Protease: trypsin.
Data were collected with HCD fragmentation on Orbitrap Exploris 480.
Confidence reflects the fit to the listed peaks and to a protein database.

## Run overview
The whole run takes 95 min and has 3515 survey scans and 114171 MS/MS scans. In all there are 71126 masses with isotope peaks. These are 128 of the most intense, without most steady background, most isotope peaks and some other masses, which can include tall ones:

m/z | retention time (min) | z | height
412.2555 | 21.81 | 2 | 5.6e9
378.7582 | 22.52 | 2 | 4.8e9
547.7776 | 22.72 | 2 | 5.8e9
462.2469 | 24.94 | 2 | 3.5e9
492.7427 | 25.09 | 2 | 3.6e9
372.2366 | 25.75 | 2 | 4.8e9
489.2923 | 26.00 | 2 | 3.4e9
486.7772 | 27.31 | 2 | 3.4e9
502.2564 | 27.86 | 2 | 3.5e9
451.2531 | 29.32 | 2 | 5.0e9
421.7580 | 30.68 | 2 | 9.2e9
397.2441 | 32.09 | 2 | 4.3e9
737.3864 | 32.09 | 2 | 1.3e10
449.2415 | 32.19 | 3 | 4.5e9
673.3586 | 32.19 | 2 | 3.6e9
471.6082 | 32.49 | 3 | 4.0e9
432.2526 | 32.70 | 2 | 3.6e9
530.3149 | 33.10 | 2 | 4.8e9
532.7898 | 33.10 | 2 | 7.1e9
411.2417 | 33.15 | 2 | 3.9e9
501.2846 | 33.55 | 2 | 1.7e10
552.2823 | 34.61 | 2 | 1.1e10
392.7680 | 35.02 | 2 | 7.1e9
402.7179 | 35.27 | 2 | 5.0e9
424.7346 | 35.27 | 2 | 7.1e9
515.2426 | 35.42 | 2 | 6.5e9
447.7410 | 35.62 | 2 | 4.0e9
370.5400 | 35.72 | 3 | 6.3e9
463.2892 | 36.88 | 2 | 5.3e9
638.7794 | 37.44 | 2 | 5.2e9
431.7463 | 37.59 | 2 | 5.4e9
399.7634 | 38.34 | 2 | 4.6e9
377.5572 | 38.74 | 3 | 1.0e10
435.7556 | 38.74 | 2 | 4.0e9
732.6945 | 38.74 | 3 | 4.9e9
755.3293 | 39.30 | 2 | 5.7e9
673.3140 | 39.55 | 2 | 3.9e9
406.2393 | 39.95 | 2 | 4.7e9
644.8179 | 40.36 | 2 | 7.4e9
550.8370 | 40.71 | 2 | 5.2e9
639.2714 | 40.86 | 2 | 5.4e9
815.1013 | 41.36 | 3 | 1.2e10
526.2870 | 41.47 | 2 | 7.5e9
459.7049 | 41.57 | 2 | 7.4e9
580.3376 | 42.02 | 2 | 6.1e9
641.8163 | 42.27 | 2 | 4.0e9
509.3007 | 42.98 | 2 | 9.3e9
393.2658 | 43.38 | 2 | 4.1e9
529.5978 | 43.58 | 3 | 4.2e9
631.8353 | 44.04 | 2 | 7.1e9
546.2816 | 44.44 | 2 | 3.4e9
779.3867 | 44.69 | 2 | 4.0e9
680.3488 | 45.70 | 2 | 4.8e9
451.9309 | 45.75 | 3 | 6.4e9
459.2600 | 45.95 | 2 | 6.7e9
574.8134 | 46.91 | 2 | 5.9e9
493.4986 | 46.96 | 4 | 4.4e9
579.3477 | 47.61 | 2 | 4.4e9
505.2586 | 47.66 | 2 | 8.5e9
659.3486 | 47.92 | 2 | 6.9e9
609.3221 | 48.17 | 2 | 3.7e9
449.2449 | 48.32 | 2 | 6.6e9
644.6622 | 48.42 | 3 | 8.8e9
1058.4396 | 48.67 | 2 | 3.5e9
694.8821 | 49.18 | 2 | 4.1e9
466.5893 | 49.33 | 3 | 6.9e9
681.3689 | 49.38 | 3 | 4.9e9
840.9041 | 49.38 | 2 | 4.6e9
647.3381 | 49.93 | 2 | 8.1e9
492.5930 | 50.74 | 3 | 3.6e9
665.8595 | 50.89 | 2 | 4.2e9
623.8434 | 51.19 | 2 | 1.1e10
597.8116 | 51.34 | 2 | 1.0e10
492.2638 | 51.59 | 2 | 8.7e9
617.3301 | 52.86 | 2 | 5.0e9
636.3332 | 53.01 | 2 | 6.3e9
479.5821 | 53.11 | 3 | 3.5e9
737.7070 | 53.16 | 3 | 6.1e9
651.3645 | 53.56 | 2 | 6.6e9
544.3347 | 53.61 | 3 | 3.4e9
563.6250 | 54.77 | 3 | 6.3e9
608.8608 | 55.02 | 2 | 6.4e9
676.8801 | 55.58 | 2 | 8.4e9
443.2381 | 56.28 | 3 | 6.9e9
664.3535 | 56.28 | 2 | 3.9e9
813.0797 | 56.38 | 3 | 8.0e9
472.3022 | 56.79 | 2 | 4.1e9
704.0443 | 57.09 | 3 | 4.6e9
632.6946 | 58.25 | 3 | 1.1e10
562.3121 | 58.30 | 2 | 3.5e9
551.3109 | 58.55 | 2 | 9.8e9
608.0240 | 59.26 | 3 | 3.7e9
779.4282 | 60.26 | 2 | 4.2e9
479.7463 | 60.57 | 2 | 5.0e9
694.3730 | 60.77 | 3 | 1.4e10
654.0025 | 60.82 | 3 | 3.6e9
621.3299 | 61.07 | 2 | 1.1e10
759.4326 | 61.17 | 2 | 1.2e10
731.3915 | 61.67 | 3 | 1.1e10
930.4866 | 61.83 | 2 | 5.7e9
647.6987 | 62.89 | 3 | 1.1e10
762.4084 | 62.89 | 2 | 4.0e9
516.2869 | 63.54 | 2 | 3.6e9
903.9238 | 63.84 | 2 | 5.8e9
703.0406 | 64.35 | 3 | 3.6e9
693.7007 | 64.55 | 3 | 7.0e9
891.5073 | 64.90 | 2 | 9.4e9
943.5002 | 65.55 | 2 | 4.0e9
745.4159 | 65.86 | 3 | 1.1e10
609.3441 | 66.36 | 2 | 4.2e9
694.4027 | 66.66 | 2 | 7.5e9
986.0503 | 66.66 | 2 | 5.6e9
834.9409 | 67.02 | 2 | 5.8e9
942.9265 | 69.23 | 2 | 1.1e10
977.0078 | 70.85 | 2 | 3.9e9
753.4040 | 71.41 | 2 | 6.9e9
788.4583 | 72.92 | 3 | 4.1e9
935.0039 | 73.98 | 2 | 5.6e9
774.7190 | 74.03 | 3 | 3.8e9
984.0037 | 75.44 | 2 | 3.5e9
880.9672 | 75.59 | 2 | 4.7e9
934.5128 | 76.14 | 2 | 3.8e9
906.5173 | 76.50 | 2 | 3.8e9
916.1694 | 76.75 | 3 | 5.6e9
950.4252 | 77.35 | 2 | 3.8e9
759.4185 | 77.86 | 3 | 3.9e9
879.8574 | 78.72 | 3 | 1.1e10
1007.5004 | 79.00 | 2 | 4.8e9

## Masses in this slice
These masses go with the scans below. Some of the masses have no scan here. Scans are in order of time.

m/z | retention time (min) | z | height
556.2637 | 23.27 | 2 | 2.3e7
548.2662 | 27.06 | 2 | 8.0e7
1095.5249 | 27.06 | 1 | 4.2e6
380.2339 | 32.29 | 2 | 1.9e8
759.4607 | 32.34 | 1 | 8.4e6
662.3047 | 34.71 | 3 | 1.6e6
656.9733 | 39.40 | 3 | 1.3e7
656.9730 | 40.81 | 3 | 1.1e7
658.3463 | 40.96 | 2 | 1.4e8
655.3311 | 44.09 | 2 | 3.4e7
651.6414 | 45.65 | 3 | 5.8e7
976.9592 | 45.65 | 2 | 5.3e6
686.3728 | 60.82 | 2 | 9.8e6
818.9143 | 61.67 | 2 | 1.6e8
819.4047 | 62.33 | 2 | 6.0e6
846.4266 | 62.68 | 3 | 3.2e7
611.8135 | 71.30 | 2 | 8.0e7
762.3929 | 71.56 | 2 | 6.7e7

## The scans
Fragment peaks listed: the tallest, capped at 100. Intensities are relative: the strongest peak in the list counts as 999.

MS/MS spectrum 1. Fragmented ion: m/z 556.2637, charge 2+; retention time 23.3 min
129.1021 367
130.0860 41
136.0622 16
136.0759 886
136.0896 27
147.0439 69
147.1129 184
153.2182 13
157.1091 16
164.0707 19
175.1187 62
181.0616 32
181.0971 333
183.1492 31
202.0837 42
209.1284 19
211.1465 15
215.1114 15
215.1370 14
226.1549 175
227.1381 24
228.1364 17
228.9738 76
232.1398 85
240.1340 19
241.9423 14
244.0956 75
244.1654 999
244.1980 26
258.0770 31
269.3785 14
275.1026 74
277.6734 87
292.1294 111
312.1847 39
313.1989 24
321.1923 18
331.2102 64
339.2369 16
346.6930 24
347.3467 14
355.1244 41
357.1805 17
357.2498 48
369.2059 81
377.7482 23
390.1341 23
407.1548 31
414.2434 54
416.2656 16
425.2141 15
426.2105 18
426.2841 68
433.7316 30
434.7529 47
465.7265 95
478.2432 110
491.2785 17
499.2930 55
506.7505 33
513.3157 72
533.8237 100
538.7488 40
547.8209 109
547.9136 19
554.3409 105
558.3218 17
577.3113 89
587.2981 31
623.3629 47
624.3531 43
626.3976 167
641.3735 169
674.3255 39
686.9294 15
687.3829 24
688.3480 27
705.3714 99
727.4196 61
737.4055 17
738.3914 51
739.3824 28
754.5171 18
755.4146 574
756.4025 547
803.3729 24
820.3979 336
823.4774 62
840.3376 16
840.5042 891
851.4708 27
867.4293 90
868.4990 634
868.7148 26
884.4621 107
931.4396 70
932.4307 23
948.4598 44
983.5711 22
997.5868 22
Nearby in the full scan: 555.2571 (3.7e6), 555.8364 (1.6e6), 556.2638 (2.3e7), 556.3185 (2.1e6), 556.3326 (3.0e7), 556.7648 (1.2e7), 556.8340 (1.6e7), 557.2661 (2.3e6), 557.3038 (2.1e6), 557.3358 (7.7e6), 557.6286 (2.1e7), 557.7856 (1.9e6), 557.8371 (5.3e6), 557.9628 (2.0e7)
Proposed sequence: YQDQVM[+15.9949]VGR [near certain]
Fragment annotation: 136.0759 imm(Y), 756.4025 y7-CH4SO, 820.3979 y7, 292.1294 b2, 478.2432 y4, 884.4621 y8-CH4SO, 705.3714 y6, 465.7265 y8-H2O++, 577.3113 y5, 232.1398 y2, 275.1026 b2-NH3, 513.3157 y5-CH4SO, 331.2102 y3, 175.1187 y1, 414.2434 y4-CH4SO, 948.4598 y8, 407.1548 b3, 688.3480 y6-NH3, 803.3729 y7-NH3, 390.1341 b3-NH3, 157.1091 y1-H2O, 215.1114 y2-NH3
Probably co-isolated: RGVIQSNLPK [z=2] - 147.1129 y1, 244.1654 y2, 313.1989 b3, 357.2498 y3, 426.2841 b4, 554.3409 b5, 558.3218 y5, 641.3735 b6, 755.4146 b7, 868.4990 b8

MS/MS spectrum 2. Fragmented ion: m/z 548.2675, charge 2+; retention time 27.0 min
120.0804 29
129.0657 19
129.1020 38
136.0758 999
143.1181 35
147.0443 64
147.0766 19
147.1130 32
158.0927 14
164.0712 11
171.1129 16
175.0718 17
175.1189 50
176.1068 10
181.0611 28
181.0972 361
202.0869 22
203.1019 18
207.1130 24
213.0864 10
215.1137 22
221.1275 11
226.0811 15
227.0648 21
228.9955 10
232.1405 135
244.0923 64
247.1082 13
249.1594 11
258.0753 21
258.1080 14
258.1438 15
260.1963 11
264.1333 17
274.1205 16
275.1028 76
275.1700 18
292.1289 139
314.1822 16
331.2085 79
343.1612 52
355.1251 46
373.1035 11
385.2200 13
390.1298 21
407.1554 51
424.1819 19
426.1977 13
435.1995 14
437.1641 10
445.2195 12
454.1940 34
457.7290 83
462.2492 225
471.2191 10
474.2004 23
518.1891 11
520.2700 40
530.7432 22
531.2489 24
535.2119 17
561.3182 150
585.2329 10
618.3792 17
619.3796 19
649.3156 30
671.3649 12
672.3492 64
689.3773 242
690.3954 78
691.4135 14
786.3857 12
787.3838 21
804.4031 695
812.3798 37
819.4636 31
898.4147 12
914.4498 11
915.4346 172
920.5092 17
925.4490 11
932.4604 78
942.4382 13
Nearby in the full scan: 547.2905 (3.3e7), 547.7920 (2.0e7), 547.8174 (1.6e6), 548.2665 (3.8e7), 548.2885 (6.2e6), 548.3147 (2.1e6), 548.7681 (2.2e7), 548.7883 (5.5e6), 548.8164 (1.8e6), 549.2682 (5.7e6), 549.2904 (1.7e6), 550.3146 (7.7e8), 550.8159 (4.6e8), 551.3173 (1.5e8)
Compared with scan 1, this peptide measures about 15.99 Da lighter. Recurring here: that scan's b2, b3, y1, y2 and y3. Moved by the same mass: scan 1's y4 to 462.2492, y5 to 561.3182, y6 to 689.3773, y7 to 804.4031, y8 to 932.4604.
Proposed sequence: YQDQVMVGR [near certain]
Fragment annotation: 136.0758 imm(Y), 804.4031 y7, 689.3773 y6, 462.2492 y4, 915.4346 y8-NH3, 561.3182 y5, 292.1289 b2, 232.1405 y2, 457.7290 y8-H2O++, 331.2085 y3, 932.4604 y8, 275.1028 b2-NH3, 244.0923 int. QD, 672.3492 y6-NH3, 343.1612 int. DQV, 407.1554 b3, 175.1189 y1, 474.2004 int. DQVM, 215.1137 y2-NH3, 787.3838 y7-NH3, 390.1298 b3-NH3, 535.2119 b4, 264.1333 a2, 274.1205 b2-H2O, 314.1822 y3-NH3, 158.0927 y1-NH3, 445.2195 y4-NH3, 786.3857 y7-H2O, 914.4498 y8-H2O, 518.1891 b4-NH3, 471.2191 int. QDQV

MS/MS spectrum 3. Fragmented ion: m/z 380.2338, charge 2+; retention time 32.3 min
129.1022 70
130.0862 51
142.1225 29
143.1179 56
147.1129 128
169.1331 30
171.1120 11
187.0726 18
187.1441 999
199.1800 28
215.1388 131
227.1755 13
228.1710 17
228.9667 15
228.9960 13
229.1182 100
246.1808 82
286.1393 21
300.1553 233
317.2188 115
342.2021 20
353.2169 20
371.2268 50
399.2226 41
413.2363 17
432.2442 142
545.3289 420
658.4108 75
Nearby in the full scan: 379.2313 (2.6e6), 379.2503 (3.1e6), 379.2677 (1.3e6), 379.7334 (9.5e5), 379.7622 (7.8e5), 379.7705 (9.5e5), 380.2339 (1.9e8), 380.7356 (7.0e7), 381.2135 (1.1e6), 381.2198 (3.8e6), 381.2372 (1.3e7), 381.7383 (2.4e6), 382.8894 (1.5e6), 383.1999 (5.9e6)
Proposed sequence: TLIDAVK [near certain]
Fragment annotation: 187.1441 a2, 545.3289 y5, 300.1553 int. IDA, 432.2442 y4, 215.1388 b2, 147.1129 y1, 317.2188 y3, 229.1182 int. ID, 246.1808 y2, 658.4108 y6, 129.1022 y1-H2O, 143.1179 int. AV-CO, 130.0862 y1-NH3, 371.2268 precursor-H2O++, 399.2226 int. IDAV, 199.1800 int. LI-CO, 286.1393 int. DAV, 342.2021 int. LID, 187.0726 int. DA, 413.2363 int. LIDA, 228.1710 y2-H2O, 227.1755 int. LI, 171.1120 int. AV

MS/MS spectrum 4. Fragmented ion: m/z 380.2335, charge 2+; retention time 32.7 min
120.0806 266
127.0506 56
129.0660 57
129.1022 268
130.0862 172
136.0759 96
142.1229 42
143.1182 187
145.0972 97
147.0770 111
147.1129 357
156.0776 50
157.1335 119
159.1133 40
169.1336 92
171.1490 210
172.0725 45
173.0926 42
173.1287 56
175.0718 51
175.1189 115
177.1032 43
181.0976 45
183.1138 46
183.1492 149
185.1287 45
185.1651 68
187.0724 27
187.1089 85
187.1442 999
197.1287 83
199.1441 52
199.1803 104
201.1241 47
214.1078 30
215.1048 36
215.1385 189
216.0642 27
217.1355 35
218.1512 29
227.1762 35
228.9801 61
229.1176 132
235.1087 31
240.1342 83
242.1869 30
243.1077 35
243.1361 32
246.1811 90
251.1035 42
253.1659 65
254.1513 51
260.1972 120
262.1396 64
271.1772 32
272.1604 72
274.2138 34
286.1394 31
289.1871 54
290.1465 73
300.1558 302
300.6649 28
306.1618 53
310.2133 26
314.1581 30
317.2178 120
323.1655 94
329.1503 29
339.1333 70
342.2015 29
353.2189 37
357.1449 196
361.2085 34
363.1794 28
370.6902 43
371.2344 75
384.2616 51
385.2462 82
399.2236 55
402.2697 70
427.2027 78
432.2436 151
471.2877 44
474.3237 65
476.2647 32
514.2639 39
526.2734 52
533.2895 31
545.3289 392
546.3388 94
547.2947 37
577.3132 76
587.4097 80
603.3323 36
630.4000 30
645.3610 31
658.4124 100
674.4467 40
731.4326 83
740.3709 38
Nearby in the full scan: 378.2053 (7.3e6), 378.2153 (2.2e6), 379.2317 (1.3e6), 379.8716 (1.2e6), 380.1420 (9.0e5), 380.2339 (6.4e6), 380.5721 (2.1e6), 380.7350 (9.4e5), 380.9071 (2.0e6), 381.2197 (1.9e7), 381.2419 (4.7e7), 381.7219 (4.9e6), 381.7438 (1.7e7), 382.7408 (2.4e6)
Same precursor as scan 3 and at about the same time. The peaks in common include that scan's b2, y1, y2, y3, y4, y5 and y6.
Proposed sequence: TLIDAVK [near certain]
Fragment annotation: 187.1442 a2, 545.3289 y5, 147.1129 y1, 300.1558 int. IDA, 129.1022 y1-H2O, 215.1385 b2, 130.0862 y1-NH3, 432.2436 y4, 317.2178 y3, 658.4124 y6, 246.1811 y2, 197.1287 b2-H2O, 399.2236 int. IDAV, 286.1394 int. DAV, 342.2015 int. LID, 310.2133 b3-H2O

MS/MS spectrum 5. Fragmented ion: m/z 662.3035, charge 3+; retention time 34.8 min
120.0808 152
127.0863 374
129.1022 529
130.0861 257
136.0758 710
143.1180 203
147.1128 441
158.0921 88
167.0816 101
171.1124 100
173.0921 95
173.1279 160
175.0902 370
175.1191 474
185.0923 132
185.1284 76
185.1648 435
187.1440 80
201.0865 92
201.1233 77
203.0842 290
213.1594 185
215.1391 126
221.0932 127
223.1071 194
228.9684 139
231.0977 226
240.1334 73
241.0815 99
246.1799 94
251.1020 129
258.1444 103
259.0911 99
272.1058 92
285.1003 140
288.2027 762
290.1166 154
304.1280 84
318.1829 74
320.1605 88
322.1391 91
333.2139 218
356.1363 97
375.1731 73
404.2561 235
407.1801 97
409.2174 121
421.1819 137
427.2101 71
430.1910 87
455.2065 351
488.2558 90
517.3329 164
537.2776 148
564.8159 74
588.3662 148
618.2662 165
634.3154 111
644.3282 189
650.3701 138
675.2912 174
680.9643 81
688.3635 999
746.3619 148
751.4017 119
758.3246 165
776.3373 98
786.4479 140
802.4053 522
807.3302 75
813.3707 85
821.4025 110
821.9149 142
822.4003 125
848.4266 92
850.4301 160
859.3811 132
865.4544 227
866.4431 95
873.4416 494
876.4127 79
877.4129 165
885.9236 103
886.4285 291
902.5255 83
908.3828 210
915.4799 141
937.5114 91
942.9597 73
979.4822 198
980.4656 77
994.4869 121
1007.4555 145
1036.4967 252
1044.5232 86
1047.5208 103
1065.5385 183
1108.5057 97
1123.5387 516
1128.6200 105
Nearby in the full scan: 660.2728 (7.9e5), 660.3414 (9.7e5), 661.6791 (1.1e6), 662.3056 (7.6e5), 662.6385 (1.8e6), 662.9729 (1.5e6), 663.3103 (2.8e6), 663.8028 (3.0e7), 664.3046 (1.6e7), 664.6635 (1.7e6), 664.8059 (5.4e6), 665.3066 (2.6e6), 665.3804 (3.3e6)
Proposed sequence: HM[+15.9949]AVYGTTEEDM[+15.9949]ALASVK [near certain]
Fragment annotation: 136.0758 imm(Y), 129.1022 y1-H2O, 147.1128 y1, 455.2065 b4, 130.0861 y1-NH3, 404.2561 y4, 333.2139 y3, 979.4822 y9, 675.2912 b6, 618.2662 b5, 758.3246 b7-H2O, 517.3329 y5, 850.4301 y8, 588.3662 y6, 915.4799 y9-CH4SO, 285.1003 b2, 859.3811 b8-H2O, 258.1444 int. ASV, 776.3373 b7, 356.1363 b3, 1108.5057 y10, 246.1799 y2, 322.1391 int. YGT, 320.1605 int. VYG, 430.1910 b8-H2O++, 1044.5232 y10-CH4SO, 304.1280 int. YGT-H2O, 240.1334 int. ASV-H2O, 427.2101 a4

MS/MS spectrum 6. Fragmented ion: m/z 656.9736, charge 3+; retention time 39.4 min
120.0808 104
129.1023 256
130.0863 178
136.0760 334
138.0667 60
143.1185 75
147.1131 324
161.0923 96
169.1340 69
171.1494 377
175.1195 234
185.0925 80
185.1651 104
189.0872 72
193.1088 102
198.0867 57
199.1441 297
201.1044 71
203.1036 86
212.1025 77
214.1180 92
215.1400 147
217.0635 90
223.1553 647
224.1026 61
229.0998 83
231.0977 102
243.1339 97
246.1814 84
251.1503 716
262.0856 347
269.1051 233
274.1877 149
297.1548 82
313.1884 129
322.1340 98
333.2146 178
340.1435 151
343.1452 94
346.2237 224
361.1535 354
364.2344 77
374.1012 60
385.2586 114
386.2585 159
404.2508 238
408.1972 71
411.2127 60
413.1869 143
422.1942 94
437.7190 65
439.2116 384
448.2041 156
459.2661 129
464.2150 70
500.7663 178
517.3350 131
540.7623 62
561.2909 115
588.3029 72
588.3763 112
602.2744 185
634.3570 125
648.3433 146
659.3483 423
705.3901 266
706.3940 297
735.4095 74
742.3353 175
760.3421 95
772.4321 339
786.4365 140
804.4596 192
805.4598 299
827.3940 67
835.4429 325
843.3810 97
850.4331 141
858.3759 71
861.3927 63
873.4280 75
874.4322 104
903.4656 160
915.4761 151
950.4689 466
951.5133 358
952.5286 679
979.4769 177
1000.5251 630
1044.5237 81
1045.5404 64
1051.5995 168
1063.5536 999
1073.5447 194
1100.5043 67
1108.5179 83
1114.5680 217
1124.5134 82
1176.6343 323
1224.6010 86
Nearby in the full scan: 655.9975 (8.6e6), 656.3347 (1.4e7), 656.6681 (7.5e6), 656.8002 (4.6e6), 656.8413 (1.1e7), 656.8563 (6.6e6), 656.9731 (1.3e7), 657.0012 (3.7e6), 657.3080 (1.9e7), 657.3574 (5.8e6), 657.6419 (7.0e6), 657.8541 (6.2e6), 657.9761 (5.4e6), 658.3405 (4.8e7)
Compared with scan 5, the neutral mass is about 15.99 Da lighter. Shared peaks include scan 5's y2, y3, y4, y5, y6, y8, y9 and y10. Shifted by that mass: that scan's b2 to 269.1051, b3 to 340.1435, b4 to 439.2116, b5 to 602.2744, b7 to 760.3421.
Proposed sequence: HMAVYGTTEEDM[+15.9949]ALASVK [near certain]
Fragment annotation: 439.2116 b4, 136.0760 imm(Y), 147.1131 y1, 129.1023 y1-H2O, 404.2508 y4, 269.1051 b2, 602.2744 b5, 130.0863 y1-NH3, 333.2146 y3, 979.4769 y9, 742.3353 b7-H2O, 340.1435 b3, 915.4761 y9-CH4SO, 850.4331 y8, 786.4365 y8-CH4SO, 517.3350 y5, 588.3763 y6, 322.1340 b3-H2O, 843.3810 b8-H2O, 760.3421 b7, 422.1942 b8-H2O++, 246.1814 y2, 1108.5179 y10, 1044.5237 y10-CH4SO, 735.4095 y7, 861.3927 b8
Probably co-isolated: VVNPMLAEGQVR [z=2] - 175.1195 y1, 199.1441 b2, 274.1877 y2, 313.1884 b3, 459.2661 y4, 659.3483 y6, 772.4321 y7, 903.4656 y8, 1000.5251 y9, 1114.5680 y10

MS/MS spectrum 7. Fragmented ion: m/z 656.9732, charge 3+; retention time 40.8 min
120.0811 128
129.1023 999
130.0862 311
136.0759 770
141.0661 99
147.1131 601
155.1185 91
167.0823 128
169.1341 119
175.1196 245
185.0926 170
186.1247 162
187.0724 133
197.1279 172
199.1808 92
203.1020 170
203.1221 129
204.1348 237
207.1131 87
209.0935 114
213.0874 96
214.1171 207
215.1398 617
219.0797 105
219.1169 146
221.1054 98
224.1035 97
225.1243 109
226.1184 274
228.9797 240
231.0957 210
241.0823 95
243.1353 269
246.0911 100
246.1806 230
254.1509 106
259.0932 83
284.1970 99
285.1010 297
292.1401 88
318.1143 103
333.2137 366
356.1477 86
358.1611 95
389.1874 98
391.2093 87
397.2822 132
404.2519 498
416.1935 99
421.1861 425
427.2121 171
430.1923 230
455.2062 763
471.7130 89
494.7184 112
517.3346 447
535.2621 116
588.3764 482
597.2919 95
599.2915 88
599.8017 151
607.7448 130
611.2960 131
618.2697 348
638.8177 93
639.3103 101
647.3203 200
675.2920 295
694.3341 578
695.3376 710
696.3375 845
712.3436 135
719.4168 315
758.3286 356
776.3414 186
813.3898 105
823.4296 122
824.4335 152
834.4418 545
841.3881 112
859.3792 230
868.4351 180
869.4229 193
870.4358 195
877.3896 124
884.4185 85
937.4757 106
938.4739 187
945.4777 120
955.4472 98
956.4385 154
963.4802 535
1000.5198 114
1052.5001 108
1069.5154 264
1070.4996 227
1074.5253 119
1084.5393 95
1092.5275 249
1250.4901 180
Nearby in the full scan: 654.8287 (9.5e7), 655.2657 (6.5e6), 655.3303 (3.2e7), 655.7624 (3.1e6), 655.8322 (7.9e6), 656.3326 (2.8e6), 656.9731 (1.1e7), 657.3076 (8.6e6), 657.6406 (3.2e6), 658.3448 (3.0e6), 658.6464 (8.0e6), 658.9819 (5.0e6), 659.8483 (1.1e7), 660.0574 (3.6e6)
Same precursor as scan 6. A modification may sit on another residue here, which would move the fragments between the two sites. Recurring here: scan 6's y1, y2, y3, y4, y5 and y6.
Proposed sequence: HM[+15.9949]AVYGTTEEDMALASVK [near certain]
Fragment annotation: 129.1023 y1-H2O, 136.0759 imm(Y), 455.2062 b4, 147.1131 y1, 834.4418 y8, 963.4802 y9, 404.2519 y4, 588.3764 y6, 517.3346 y5, 333.2137 y3, 758.3286 b7-H2O, 618.2697 b5, 719.4168 y7, 130.0862 y1-NH3, 285.1010 b2, 675.2920 b6, 1092.5275 y10, 859.3792 b8-H2O, 246.1806 y2, 430.1923 b8-H2O++, 231.0957 int. TE, 776.3414 b7, 1250.4901 b11, 427.2121 a4, 203.1020 int. TT, 185.0926 int. TT-H2O, 712.3436 b7-CH4SO, 611.2960 b6-CH4SO, 877.3896 b8, 945.4777 y9-H2O, 1074.5253 y10-H2O, 494.7184 b9-H2O++, 813.3898 b8-CH4SO, 219.0797 int. M[+15.9949]A, 318.1143 int. DMA, 639.3103 y12-NH3++, 221.1054 b2-CH4SO, 213.0874 int. TE-H2O, 597.2919 y11++, 241.0823 int. EE-H2O, 638.8177 y12-H2O++, 292.1401 b3-CH4SO, 391.2093 b4-CH4SO, 259.0932 int. EE

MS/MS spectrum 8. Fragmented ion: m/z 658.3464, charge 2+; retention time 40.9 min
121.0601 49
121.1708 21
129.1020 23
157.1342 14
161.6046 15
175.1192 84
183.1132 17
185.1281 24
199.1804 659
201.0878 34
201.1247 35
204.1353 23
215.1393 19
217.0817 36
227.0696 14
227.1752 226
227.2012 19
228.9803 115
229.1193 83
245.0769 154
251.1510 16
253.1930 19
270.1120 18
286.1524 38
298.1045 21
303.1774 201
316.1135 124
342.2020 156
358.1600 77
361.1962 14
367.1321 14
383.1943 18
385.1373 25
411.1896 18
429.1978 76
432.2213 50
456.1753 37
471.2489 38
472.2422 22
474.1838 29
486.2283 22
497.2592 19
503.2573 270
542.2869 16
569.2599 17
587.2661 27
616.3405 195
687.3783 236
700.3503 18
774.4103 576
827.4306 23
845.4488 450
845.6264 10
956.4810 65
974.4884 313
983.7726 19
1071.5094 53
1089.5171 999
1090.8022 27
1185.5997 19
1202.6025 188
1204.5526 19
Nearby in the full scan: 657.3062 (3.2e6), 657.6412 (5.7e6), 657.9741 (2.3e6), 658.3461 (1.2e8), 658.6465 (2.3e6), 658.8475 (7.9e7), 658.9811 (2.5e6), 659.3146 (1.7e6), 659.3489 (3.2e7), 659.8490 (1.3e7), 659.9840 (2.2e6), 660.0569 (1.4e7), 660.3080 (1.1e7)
Proposed sequence: no confident match

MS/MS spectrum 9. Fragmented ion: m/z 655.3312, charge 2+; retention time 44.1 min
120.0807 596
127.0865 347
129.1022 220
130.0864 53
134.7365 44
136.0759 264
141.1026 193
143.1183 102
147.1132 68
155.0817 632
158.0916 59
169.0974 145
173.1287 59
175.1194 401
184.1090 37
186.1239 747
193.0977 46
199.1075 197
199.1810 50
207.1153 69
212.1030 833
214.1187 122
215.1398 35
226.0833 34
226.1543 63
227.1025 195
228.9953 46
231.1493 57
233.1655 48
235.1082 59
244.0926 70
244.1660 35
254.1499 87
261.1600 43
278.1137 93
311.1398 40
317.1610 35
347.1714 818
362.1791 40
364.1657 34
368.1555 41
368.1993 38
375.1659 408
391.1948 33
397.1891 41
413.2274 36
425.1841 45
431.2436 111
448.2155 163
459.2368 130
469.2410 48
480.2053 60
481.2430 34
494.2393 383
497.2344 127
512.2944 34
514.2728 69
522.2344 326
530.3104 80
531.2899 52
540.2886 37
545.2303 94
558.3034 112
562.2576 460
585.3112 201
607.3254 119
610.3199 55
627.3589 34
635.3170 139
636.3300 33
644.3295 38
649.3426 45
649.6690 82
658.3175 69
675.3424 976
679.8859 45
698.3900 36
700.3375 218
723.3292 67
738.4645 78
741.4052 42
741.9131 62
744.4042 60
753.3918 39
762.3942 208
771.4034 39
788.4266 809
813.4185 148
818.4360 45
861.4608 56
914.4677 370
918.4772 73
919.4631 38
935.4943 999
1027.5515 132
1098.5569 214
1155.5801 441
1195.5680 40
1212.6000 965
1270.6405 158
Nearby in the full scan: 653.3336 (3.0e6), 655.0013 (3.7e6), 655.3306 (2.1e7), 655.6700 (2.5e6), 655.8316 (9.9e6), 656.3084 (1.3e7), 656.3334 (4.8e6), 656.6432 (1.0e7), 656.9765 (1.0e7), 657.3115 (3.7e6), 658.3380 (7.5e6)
Proposed sequence: PGGYFIINGSER [near certain]
Fragment annotation: 935.4943 y8, 675.3424 y6, 1212.6000 y11, 212.1030 b3, 347.1714 a4, 788.4266 y7, 155.0817 b2, 120.0807 imm(F), 562.2576 y5, 1155.5801 y10, 375.1659 b4, 175.1194 y1, 494.2393 a5, 127.0865 a2, 522.2344 b5, 136.0759 imm(Y), 1098.5569 y9, 448.2155 y4, 635.3170 b6, 607.3254 a6, 545.2303 y5-NH3, 278.1137 int. GGY, 658.3175 y6-NH3, 158.0916 y1-NH3, 233.1655 int. FI-CO, 425.1841 int. GGYF, 261.1600 int. FI, 1195.5680 y11-NH3, 311.1398 int. YF, 771.4034 y7-NH3, 919.4631 b9, 184.1090 a3, 481.2430 int. GYFI, 391.1948 y3

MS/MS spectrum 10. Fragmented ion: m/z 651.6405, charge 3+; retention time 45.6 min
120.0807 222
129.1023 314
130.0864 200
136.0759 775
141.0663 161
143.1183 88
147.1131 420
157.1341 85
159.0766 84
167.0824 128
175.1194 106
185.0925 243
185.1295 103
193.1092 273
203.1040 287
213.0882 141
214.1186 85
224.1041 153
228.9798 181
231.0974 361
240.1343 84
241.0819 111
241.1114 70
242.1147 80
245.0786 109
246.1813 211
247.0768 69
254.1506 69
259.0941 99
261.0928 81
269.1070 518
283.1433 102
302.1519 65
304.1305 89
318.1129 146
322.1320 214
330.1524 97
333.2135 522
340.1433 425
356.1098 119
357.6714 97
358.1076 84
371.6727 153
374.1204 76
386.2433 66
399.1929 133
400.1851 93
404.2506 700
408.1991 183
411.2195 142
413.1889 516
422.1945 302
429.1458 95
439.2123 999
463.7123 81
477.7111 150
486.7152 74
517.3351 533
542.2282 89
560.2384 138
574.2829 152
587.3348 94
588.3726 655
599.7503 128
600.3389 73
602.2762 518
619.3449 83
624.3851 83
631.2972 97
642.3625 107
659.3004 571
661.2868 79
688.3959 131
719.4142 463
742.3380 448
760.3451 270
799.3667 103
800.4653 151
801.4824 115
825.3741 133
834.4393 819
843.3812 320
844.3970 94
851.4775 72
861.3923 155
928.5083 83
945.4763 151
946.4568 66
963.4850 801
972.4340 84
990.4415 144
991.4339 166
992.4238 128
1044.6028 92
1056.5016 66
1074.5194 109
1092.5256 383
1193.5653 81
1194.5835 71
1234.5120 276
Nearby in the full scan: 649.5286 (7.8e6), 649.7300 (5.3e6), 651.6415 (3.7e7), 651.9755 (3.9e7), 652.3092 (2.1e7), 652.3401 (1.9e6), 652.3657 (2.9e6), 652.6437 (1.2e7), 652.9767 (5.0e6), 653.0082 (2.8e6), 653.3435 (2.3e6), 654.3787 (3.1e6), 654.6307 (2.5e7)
Compared with scan 7, the neutral mass is about 16.00 Da lighter. Shared peaks include that scan's y3, y4, y5, y6, y7, y8, y9 and y10. Shifted by that mass: scan 7's b2 to 269.1070, b4 to 439.2123, b5 to 602.2762, b6 to 659.3004, b7 to 760.3451.
Proposed sequence: HMAVYGTTEEDMALASVK [near certain]
Fragment annotation: 439.2123 b4, 834.4393 y8, 963.4850 y9, 136.0759 imm(Y), 404.2506 y4, 588.3726 y6, 659.3004 b6, 517.3351 y5, 333.2135 y3, 602.2762 b5, 269.1070 b2, 719.4142 y7, 742.3380 b7-H2O, 340.1433 b3, 147.1131 y1, 1092.5256 y10, 231.0974 int. TE, 843.3812 b8-H2O, 129.1023 y1-H2O, 422.1945 b8-H2O++, 203.1040 int. TT, 1234.5120 b11, 760.3451 b7, 185.0925 int. TT-H2O, 322.1320 b3-H2O, 246.1813 y2, 130.0864 y1-NH3, 141.0663 int. GT-H2O, 861.3923 b8, 371.6727 b7-H2O++, 574.2829 a5, 945.4763 y9-H2O, 318.1129 int. DMA, 990.4415 b9, 411.2195 a4, 213.0882 int. TE-H2O, 560.2384 b10++, 356.1098 int. EED-H2O, 241.0819 int. EE-H2O, 245.0786 int. ED, 1074.5194 y10-H2O, 185.1295 int. AL, 259.0941 int. EE, 330.1524 b6++, 157.1341 int. AL-CO, 159.0766 int. GT, 972.4340 b9-H2O, 1193.5653 y11, 374.1204 int. EED, 486.7152 b9-H2O++, 241.1114 a2, 247.0768 int. DM, 946.4568 y9-NH3, 386.2433 y4-H2O, 302.1519 int. MAV

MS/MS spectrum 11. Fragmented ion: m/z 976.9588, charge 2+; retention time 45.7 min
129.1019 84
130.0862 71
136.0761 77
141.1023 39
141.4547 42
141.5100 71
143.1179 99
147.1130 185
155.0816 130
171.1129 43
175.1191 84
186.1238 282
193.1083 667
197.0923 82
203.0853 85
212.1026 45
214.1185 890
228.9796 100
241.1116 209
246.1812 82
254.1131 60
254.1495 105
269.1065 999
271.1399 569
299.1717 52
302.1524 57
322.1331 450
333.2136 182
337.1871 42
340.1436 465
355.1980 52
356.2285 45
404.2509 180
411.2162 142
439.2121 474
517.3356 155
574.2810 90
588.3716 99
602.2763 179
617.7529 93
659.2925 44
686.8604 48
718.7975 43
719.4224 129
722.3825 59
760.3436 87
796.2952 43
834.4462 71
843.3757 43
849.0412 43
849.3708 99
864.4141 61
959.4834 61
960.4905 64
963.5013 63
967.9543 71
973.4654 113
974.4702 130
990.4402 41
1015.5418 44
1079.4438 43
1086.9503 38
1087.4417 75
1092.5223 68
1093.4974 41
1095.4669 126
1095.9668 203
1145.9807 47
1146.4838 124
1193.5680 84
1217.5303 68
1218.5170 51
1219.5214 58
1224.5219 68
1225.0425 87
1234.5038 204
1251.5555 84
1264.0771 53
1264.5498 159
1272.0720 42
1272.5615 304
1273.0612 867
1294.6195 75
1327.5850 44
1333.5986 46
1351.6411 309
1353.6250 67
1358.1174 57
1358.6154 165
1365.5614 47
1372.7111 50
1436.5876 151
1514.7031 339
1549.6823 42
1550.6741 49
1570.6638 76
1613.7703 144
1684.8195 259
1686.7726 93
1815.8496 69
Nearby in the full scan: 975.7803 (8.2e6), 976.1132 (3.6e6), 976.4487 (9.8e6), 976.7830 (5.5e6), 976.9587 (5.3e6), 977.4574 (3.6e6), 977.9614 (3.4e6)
Same neutral mass as scan 10, in a different charge state and at about the same time. Recurring here: that scan's y2, y3, y4, y5, y6, y8, y10 and y11.
Proposed sequence: HMAVYGTTEEDMALASVK [near certain]
Fragment annotation: 269.1065 b2, 439.2121 b4, 340.1436 b3, 322.1331 b3-H2O, 1514.7031 y14, 1351.6411 y13, 1684.8195 y16, 241.1116 a2, 1234.5038 b11, 147.1130 y1, 333.2136 y3, 404.2509 y4, 602.2763 b5, 517.3356 y5, 1436.5876 b13, 1613.7703 y15, 411.2162 a4, 588.3716 y6, 143.1179 int. AV-CO, 617.7529 b11++, 574.2810 a5, 760.3436 b7, 203.0853 int. MA, 129.1019 y1-H2O, 1193.5680 y11, 246.1812 y2, 136.0761 imm(Y), 1294.6195 y12, 130.0862 y1-NH3, 967.9543 precursor-H2O++, 834.4462 y8, 1815.8496 y17, 1092.5223 y10, 302.1524 int. MAV, 659.2925 b6, 171.1129 int. AV, 718.7975 b13++, 843.3757 b8-H2O, 990.4402 b9

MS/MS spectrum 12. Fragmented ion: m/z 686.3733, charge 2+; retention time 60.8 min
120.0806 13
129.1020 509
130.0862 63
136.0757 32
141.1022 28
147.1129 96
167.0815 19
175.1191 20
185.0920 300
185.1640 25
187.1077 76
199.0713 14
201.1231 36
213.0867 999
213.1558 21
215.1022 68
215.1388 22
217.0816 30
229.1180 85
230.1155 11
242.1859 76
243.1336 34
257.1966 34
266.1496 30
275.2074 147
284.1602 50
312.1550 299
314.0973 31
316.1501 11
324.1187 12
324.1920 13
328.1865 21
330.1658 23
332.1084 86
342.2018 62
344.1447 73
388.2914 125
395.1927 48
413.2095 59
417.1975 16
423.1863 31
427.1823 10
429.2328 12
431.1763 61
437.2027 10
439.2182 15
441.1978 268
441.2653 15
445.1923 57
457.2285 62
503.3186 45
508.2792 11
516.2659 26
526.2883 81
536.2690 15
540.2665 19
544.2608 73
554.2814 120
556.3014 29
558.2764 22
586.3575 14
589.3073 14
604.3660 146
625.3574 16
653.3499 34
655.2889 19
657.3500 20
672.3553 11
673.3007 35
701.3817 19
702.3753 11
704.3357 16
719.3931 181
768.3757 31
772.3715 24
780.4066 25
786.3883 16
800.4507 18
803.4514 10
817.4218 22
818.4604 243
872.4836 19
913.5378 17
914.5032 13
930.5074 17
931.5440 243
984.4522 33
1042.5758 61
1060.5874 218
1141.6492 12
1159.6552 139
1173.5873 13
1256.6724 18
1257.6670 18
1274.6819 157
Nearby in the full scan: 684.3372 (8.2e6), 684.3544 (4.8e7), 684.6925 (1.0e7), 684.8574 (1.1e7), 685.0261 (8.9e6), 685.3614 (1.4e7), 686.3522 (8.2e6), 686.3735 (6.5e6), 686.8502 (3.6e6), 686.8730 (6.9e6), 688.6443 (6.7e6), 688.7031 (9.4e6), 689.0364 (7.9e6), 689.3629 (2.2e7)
Proposed sequence: PDVELVDTDLKK [near certain]
Fragment annotation: 213.0867 b2, 129.1020 y1-H2O, 185.0920 a2, 312.1550 b3, 441.1978 b4, 818.4604 y7, 931.5440 y8, 1060.5874 y9, 719.3931 y6, 1274.6819 y11, 275.2074 y2, 604.3660 y5, 1159.6552 y10, 388.2914 y3, 554.2814 b5, 147.1129 y1, 332.1084 int. DTD, 229.1180 int. VE, 526.2883 a5, 242.1859 int. LK, 187.1077 int. DV-CO, 344.1447 int. DVE, 215.1022 int. DV, 130.0862 y1-NH3, 342.2018 int. VEL, 457.2285 int. DVEL, 1042.5758 y9-H2O, 431.1763 int. VDTD, 445.1923 int. DTDL, 284.1602 a3, 503.3186 y4, 201.1231 int. VE-CO, 243.1336 int. EL, 653.3499 b6, 257.1966 y2-H2O, 984.4522 b9, 314.0973 int. DTD-H2O, 768.3757 b7, 423.1863 b4-H2O, 217.0816 int. DT, 330.1658 int. TDL, 215.1388 int. EL-CO, 328.1865 int. LVD, 701.3817 y6-H2O, 1257.6670 y11-NH3, 800.4507 y7-H2O, 1256.6724 y11-H2O, 913.5378 y8-H2O, 625.3574 a6, 536.2690 b5-H2O, 586.3575 y5-H2O, 199.0713 int. DT-H2O, 324.1920 int. VEL-H2O, 1141.6492 y10-H2O, 429.2328 int. LVDT, 316.1501 int. VDT

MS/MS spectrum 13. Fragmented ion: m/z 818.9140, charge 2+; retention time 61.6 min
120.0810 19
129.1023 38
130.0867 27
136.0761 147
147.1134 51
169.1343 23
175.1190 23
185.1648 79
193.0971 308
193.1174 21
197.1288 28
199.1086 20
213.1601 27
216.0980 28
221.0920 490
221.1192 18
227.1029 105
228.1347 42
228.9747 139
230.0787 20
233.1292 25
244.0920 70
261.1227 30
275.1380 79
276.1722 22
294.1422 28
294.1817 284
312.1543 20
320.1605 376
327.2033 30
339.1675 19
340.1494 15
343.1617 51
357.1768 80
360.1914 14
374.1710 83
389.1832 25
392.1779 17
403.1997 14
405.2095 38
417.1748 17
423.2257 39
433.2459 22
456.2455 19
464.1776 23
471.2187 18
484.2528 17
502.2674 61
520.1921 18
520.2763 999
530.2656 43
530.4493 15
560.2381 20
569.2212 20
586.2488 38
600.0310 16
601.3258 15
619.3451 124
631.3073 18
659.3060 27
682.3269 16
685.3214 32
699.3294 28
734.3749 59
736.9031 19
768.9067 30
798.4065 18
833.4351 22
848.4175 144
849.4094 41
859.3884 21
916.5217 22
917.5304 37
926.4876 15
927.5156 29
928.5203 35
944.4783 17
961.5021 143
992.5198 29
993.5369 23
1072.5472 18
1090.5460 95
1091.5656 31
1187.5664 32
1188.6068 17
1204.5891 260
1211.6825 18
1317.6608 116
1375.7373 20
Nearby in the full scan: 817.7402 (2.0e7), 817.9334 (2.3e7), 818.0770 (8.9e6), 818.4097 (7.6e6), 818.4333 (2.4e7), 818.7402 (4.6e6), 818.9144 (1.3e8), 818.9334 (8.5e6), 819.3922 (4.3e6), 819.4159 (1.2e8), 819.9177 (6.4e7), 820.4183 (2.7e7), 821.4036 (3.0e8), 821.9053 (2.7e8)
Proposed sequence: GYVINELNDVPEFK [near certain]
Fragment annotation: 520.2763 y4, 221.0920 b2, 320.1605 b3, 193.0971 a2, 294.1817 y2, 1204.5891 y10, 136.0761 imm(Y), 848.4175 y7, 961.5021 y8, 619.3451 y5, 1317.6608 y11, 227.1029 int. PE, 1090.5460 y9, 374.1710 int. PEF, 357.1768 int. INE, 185.1648 int. VI-CO, 244.0920 int. NE, 502.2674 y4-H2O, 734.3749 y6, 343.1617 int. LND, 147.1134 y1, 530.2656 b5-NH3, 228.1347 int. IN, 423.2257 y3, 129.1023 y1-H2O, 1187.5664 y10-NH3, 327.2033 int. VIN, 197.1288 int. VP, 216.0980 int. NE-CO, 130.0867 y1-NH3, 213.1601 int. VI, 659.3060 b6-NH3, 169.1343 int. VP-CO, 276.1722 y2-H2O, 433.2459 b4, 199.1086 int. PE-CO, 312.1543 int. DVP, 230.0787 int. ND, 339.1675 int. INE-H2O, 120.0810 imm(F), 456.2455 int. VINE, 471.2187 int. NELN, 944.4783 y8-NH3

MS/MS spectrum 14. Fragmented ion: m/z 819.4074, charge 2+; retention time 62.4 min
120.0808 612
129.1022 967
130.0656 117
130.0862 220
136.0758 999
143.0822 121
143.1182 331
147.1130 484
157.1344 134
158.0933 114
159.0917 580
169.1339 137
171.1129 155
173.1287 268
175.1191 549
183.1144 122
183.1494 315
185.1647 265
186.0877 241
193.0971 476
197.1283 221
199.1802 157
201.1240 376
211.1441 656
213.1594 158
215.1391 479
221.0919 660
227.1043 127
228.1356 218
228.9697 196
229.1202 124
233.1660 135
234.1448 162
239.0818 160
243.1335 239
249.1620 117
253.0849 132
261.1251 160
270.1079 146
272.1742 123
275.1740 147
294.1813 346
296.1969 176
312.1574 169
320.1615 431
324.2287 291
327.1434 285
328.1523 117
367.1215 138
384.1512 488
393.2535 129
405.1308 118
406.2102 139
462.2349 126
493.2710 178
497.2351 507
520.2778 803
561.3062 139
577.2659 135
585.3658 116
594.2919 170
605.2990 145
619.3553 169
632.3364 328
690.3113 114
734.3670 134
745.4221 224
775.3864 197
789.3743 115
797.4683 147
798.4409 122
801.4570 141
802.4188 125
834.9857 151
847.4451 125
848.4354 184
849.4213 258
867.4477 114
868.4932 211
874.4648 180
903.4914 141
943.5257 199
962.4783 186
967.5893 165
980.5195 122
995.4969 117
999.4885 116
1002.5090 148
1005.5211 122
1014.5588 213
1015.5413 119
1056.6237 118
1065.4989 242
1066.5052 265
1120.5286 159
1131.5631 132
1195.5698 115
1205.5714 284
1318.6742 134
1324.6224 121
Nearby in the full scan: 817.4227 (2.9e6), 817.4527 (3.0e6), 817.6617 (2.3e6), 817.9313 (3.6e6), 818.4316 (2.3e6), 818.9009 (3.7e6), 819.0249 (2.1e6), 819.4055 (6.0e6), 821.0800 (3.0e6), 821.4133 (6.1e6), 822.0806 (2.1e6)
Against scan 13, this peptide measures about 0.99 Da heavier. Shared peaks include that scan's b2, b3, y1, y2, y4, y5 and y6. Moved by the same mass: scan 13's y8 to 962.4783, y10 to 1205.5714.
Proposed sequence: GYVINELN[+0.9840]DVPEFK [very likely]; else GYVIN[+0.9840]ELNDVPEFK [long shot]
The fragments leave the site open.
Fragment annotation for the first candidate: 136.0758 imm(Y), 129.1022 y1-H2O, 520.2778 y4, 221.0919 b2, 120.0808 imm(F), 147.1130 y1, 193.0971 a2, 320.1615 b3, 294.1813 y2, 1205.5714 y10, 130.0862 y1-NH3, 962.4783 y8, 594.2919 y10-H2O++, 312.1574 int. DVP, 619.3553 y5, 734.3670 y6

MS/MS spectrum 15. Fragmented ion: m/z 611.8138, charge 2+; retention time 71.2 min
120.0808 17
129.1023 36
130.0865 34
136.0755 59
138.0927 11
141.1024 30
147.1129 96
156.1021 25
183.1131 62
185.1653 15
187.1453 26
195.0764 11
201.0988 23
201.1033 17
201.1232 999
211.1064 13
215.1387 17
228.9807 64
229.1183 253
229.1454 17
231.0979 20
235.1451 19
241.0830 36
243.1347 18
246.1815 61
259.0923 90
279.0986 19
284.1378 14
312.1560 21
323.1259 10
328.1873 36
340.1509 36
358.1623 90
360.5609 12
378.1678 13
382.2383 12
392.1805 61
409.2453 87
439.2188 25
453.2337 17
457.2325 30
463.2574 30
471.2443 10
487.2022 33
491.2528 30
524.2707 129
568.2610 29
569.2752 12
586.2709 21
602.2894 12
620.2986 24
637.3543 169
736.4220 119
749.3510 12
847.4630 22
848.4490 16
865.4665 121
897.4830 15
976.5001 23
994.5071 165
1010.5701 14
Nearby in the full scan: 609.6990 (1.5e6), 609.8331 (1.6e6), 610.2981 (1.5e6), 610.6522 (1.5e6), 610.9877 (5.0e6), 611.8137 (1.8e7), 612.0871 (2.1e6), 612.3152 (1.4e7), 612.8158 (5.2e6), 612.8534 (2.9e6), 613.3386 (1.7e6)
Proposed sequence: DLEEVLDYVK [near certain]
Fragment annotation: 201.1232 a2, 229.1183 b2, 637.3543 y5, 994.5071 y8, 524.2707 y4, 865.4665 y7, 736.4220 y6, 147.1129 y1, 358.1623 b3, 259.0923 int. EE, 409.2453 y3, 246.1815 y2, 392.1805 int. LDY, 136.0755 imm(Y), 328.1873 int. VLD, 340.1509 b3-H2O, 241.0830 int. EE-H2O, 129.1023 y1-H2O, 130.0865 y1-NH3, 487.2022 b4, 491.2528 int. VLDY, 457.2325 int. EVLD, 568.2610 b5-H2O, 976.5001 y8-H2O, 847.4630 y7-H2O, 586.2709 b5, 231.0979 int. EE-CO, 279.0986 int. DY, 243.1347 int. LE, 215.1387 int. LE-CO, 378.1678 int. DYV, 211.1064 b2-H2O, 471.2443 int. LEEV

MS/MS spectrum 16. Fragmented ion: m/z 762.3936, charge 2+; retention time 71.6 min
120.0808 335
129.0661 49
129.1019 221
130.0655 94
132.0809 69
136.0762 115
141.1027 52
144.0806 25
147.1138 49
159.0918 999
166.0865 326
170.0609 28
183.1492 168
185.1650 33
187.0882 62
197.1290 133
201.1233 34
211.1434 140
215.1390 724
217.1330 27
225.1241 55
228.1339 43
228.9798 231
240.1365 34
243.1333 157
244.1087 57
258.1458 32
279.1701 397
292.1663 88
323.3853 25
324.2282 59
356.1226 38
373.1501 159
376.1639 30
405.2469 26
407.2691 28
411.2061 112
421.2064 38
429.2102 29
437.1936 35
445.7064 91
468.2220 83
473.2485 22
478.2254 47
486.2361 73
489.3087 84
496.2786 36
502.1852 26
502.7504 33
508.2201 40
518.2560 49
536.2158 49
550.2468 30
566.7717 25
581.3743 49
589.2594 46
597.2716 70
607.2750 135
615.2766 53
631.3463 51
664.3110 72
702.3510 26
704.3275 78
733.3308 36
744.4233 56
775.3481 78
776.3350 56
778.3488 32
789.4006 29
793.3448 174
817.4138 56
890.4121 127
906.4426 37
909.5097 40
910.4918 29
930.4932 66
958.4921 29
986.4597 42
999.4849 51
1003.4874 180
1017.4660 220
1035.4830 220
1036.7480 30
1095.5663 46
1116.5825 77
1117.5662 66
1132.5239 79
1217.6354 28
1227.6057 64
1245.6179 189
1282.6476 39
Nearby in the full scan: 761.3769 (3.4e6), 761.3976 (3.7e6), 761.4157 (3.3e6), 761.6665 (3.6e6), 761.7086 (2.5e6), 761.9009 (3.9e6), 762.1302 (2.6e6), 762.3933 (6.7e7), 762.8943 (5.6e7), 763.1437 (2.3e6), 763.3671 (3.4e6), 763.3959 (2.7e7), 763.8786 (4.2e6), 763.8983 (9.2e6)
Proposed sequence: EIWGEYKEPIIF [near certain]
Fragment annotation: 159.0918 imm(W), 215.1390 a2, 279.1701 y2, 120.0808 imm(F), 166.0865 y1, 1017.4660 b8-H2O, 1035.4830 b8, 1245.6179 b10, 183.1492 int. PI-CO, 373.1501 int. WGE, 243.1333 b2, 211.1434 int. PI, 136.0762 imm(Y), 411.2061 b3-H2O, 292.1663 int. YK, 489.3087 y4, 468.2220 b4-H2O, 1132.5239 b9, 486.2361 b4, 597.2716 b5-H2O, 1227.6057 b10-H2O, 324.2282 int. PII, 244.1087 int. WG, 225.1241 b2-H2O, 615.2766 b5, 536.2158 int. WGEY, 1095.5663 y9, 909.5097 y7, 421.2064 int. EYK, 906.4426 b7, 240.1365 int. KE-H2O, 258.1458 int. KE, 778.3488 b6, 429.2102 b3, 566.7717 b9++

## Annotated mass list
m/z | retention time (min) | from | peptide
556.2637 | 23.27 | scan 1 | YQDQVM[+15.9949]VGR
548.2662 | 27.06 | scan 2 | YQDQVMVGR
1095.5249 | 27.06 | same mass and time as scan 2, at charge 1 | YQDQVMVGR
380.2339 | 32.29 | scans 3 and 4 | TLIDAVK
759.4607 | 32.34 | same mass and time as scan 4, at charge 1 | TLIDAVK
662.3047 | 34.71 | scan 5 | HM[+15.9949]AVYGTTEEDM[+15.9949]ALASVK
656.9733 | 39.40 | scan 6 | HMAVYGTTEEDM[+15.9949]ALASVK
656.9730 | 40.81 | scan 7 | HM[+15.9949]AVYGTTEEDMALASVK
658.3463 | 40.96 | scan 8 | no label
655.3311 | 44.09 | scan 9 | PGGYFIINGSER
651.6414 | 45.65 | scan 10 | HMAVYGTTEEDMALASVK
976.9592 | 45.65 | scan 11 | HMAVYGTTEEDMALASVK
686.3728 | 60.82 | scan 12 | PDVELVDTDLKK
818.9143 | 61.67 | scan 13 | GYVINELNDVPEFK
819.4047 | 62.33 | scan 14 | GYVINELN[+0.9840]DVPEFK (site uncertain)
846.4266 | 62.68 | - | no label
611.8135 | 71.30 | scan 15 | DLEEVLDYVK
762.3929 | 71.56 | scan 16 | EIWGEYKEPIIF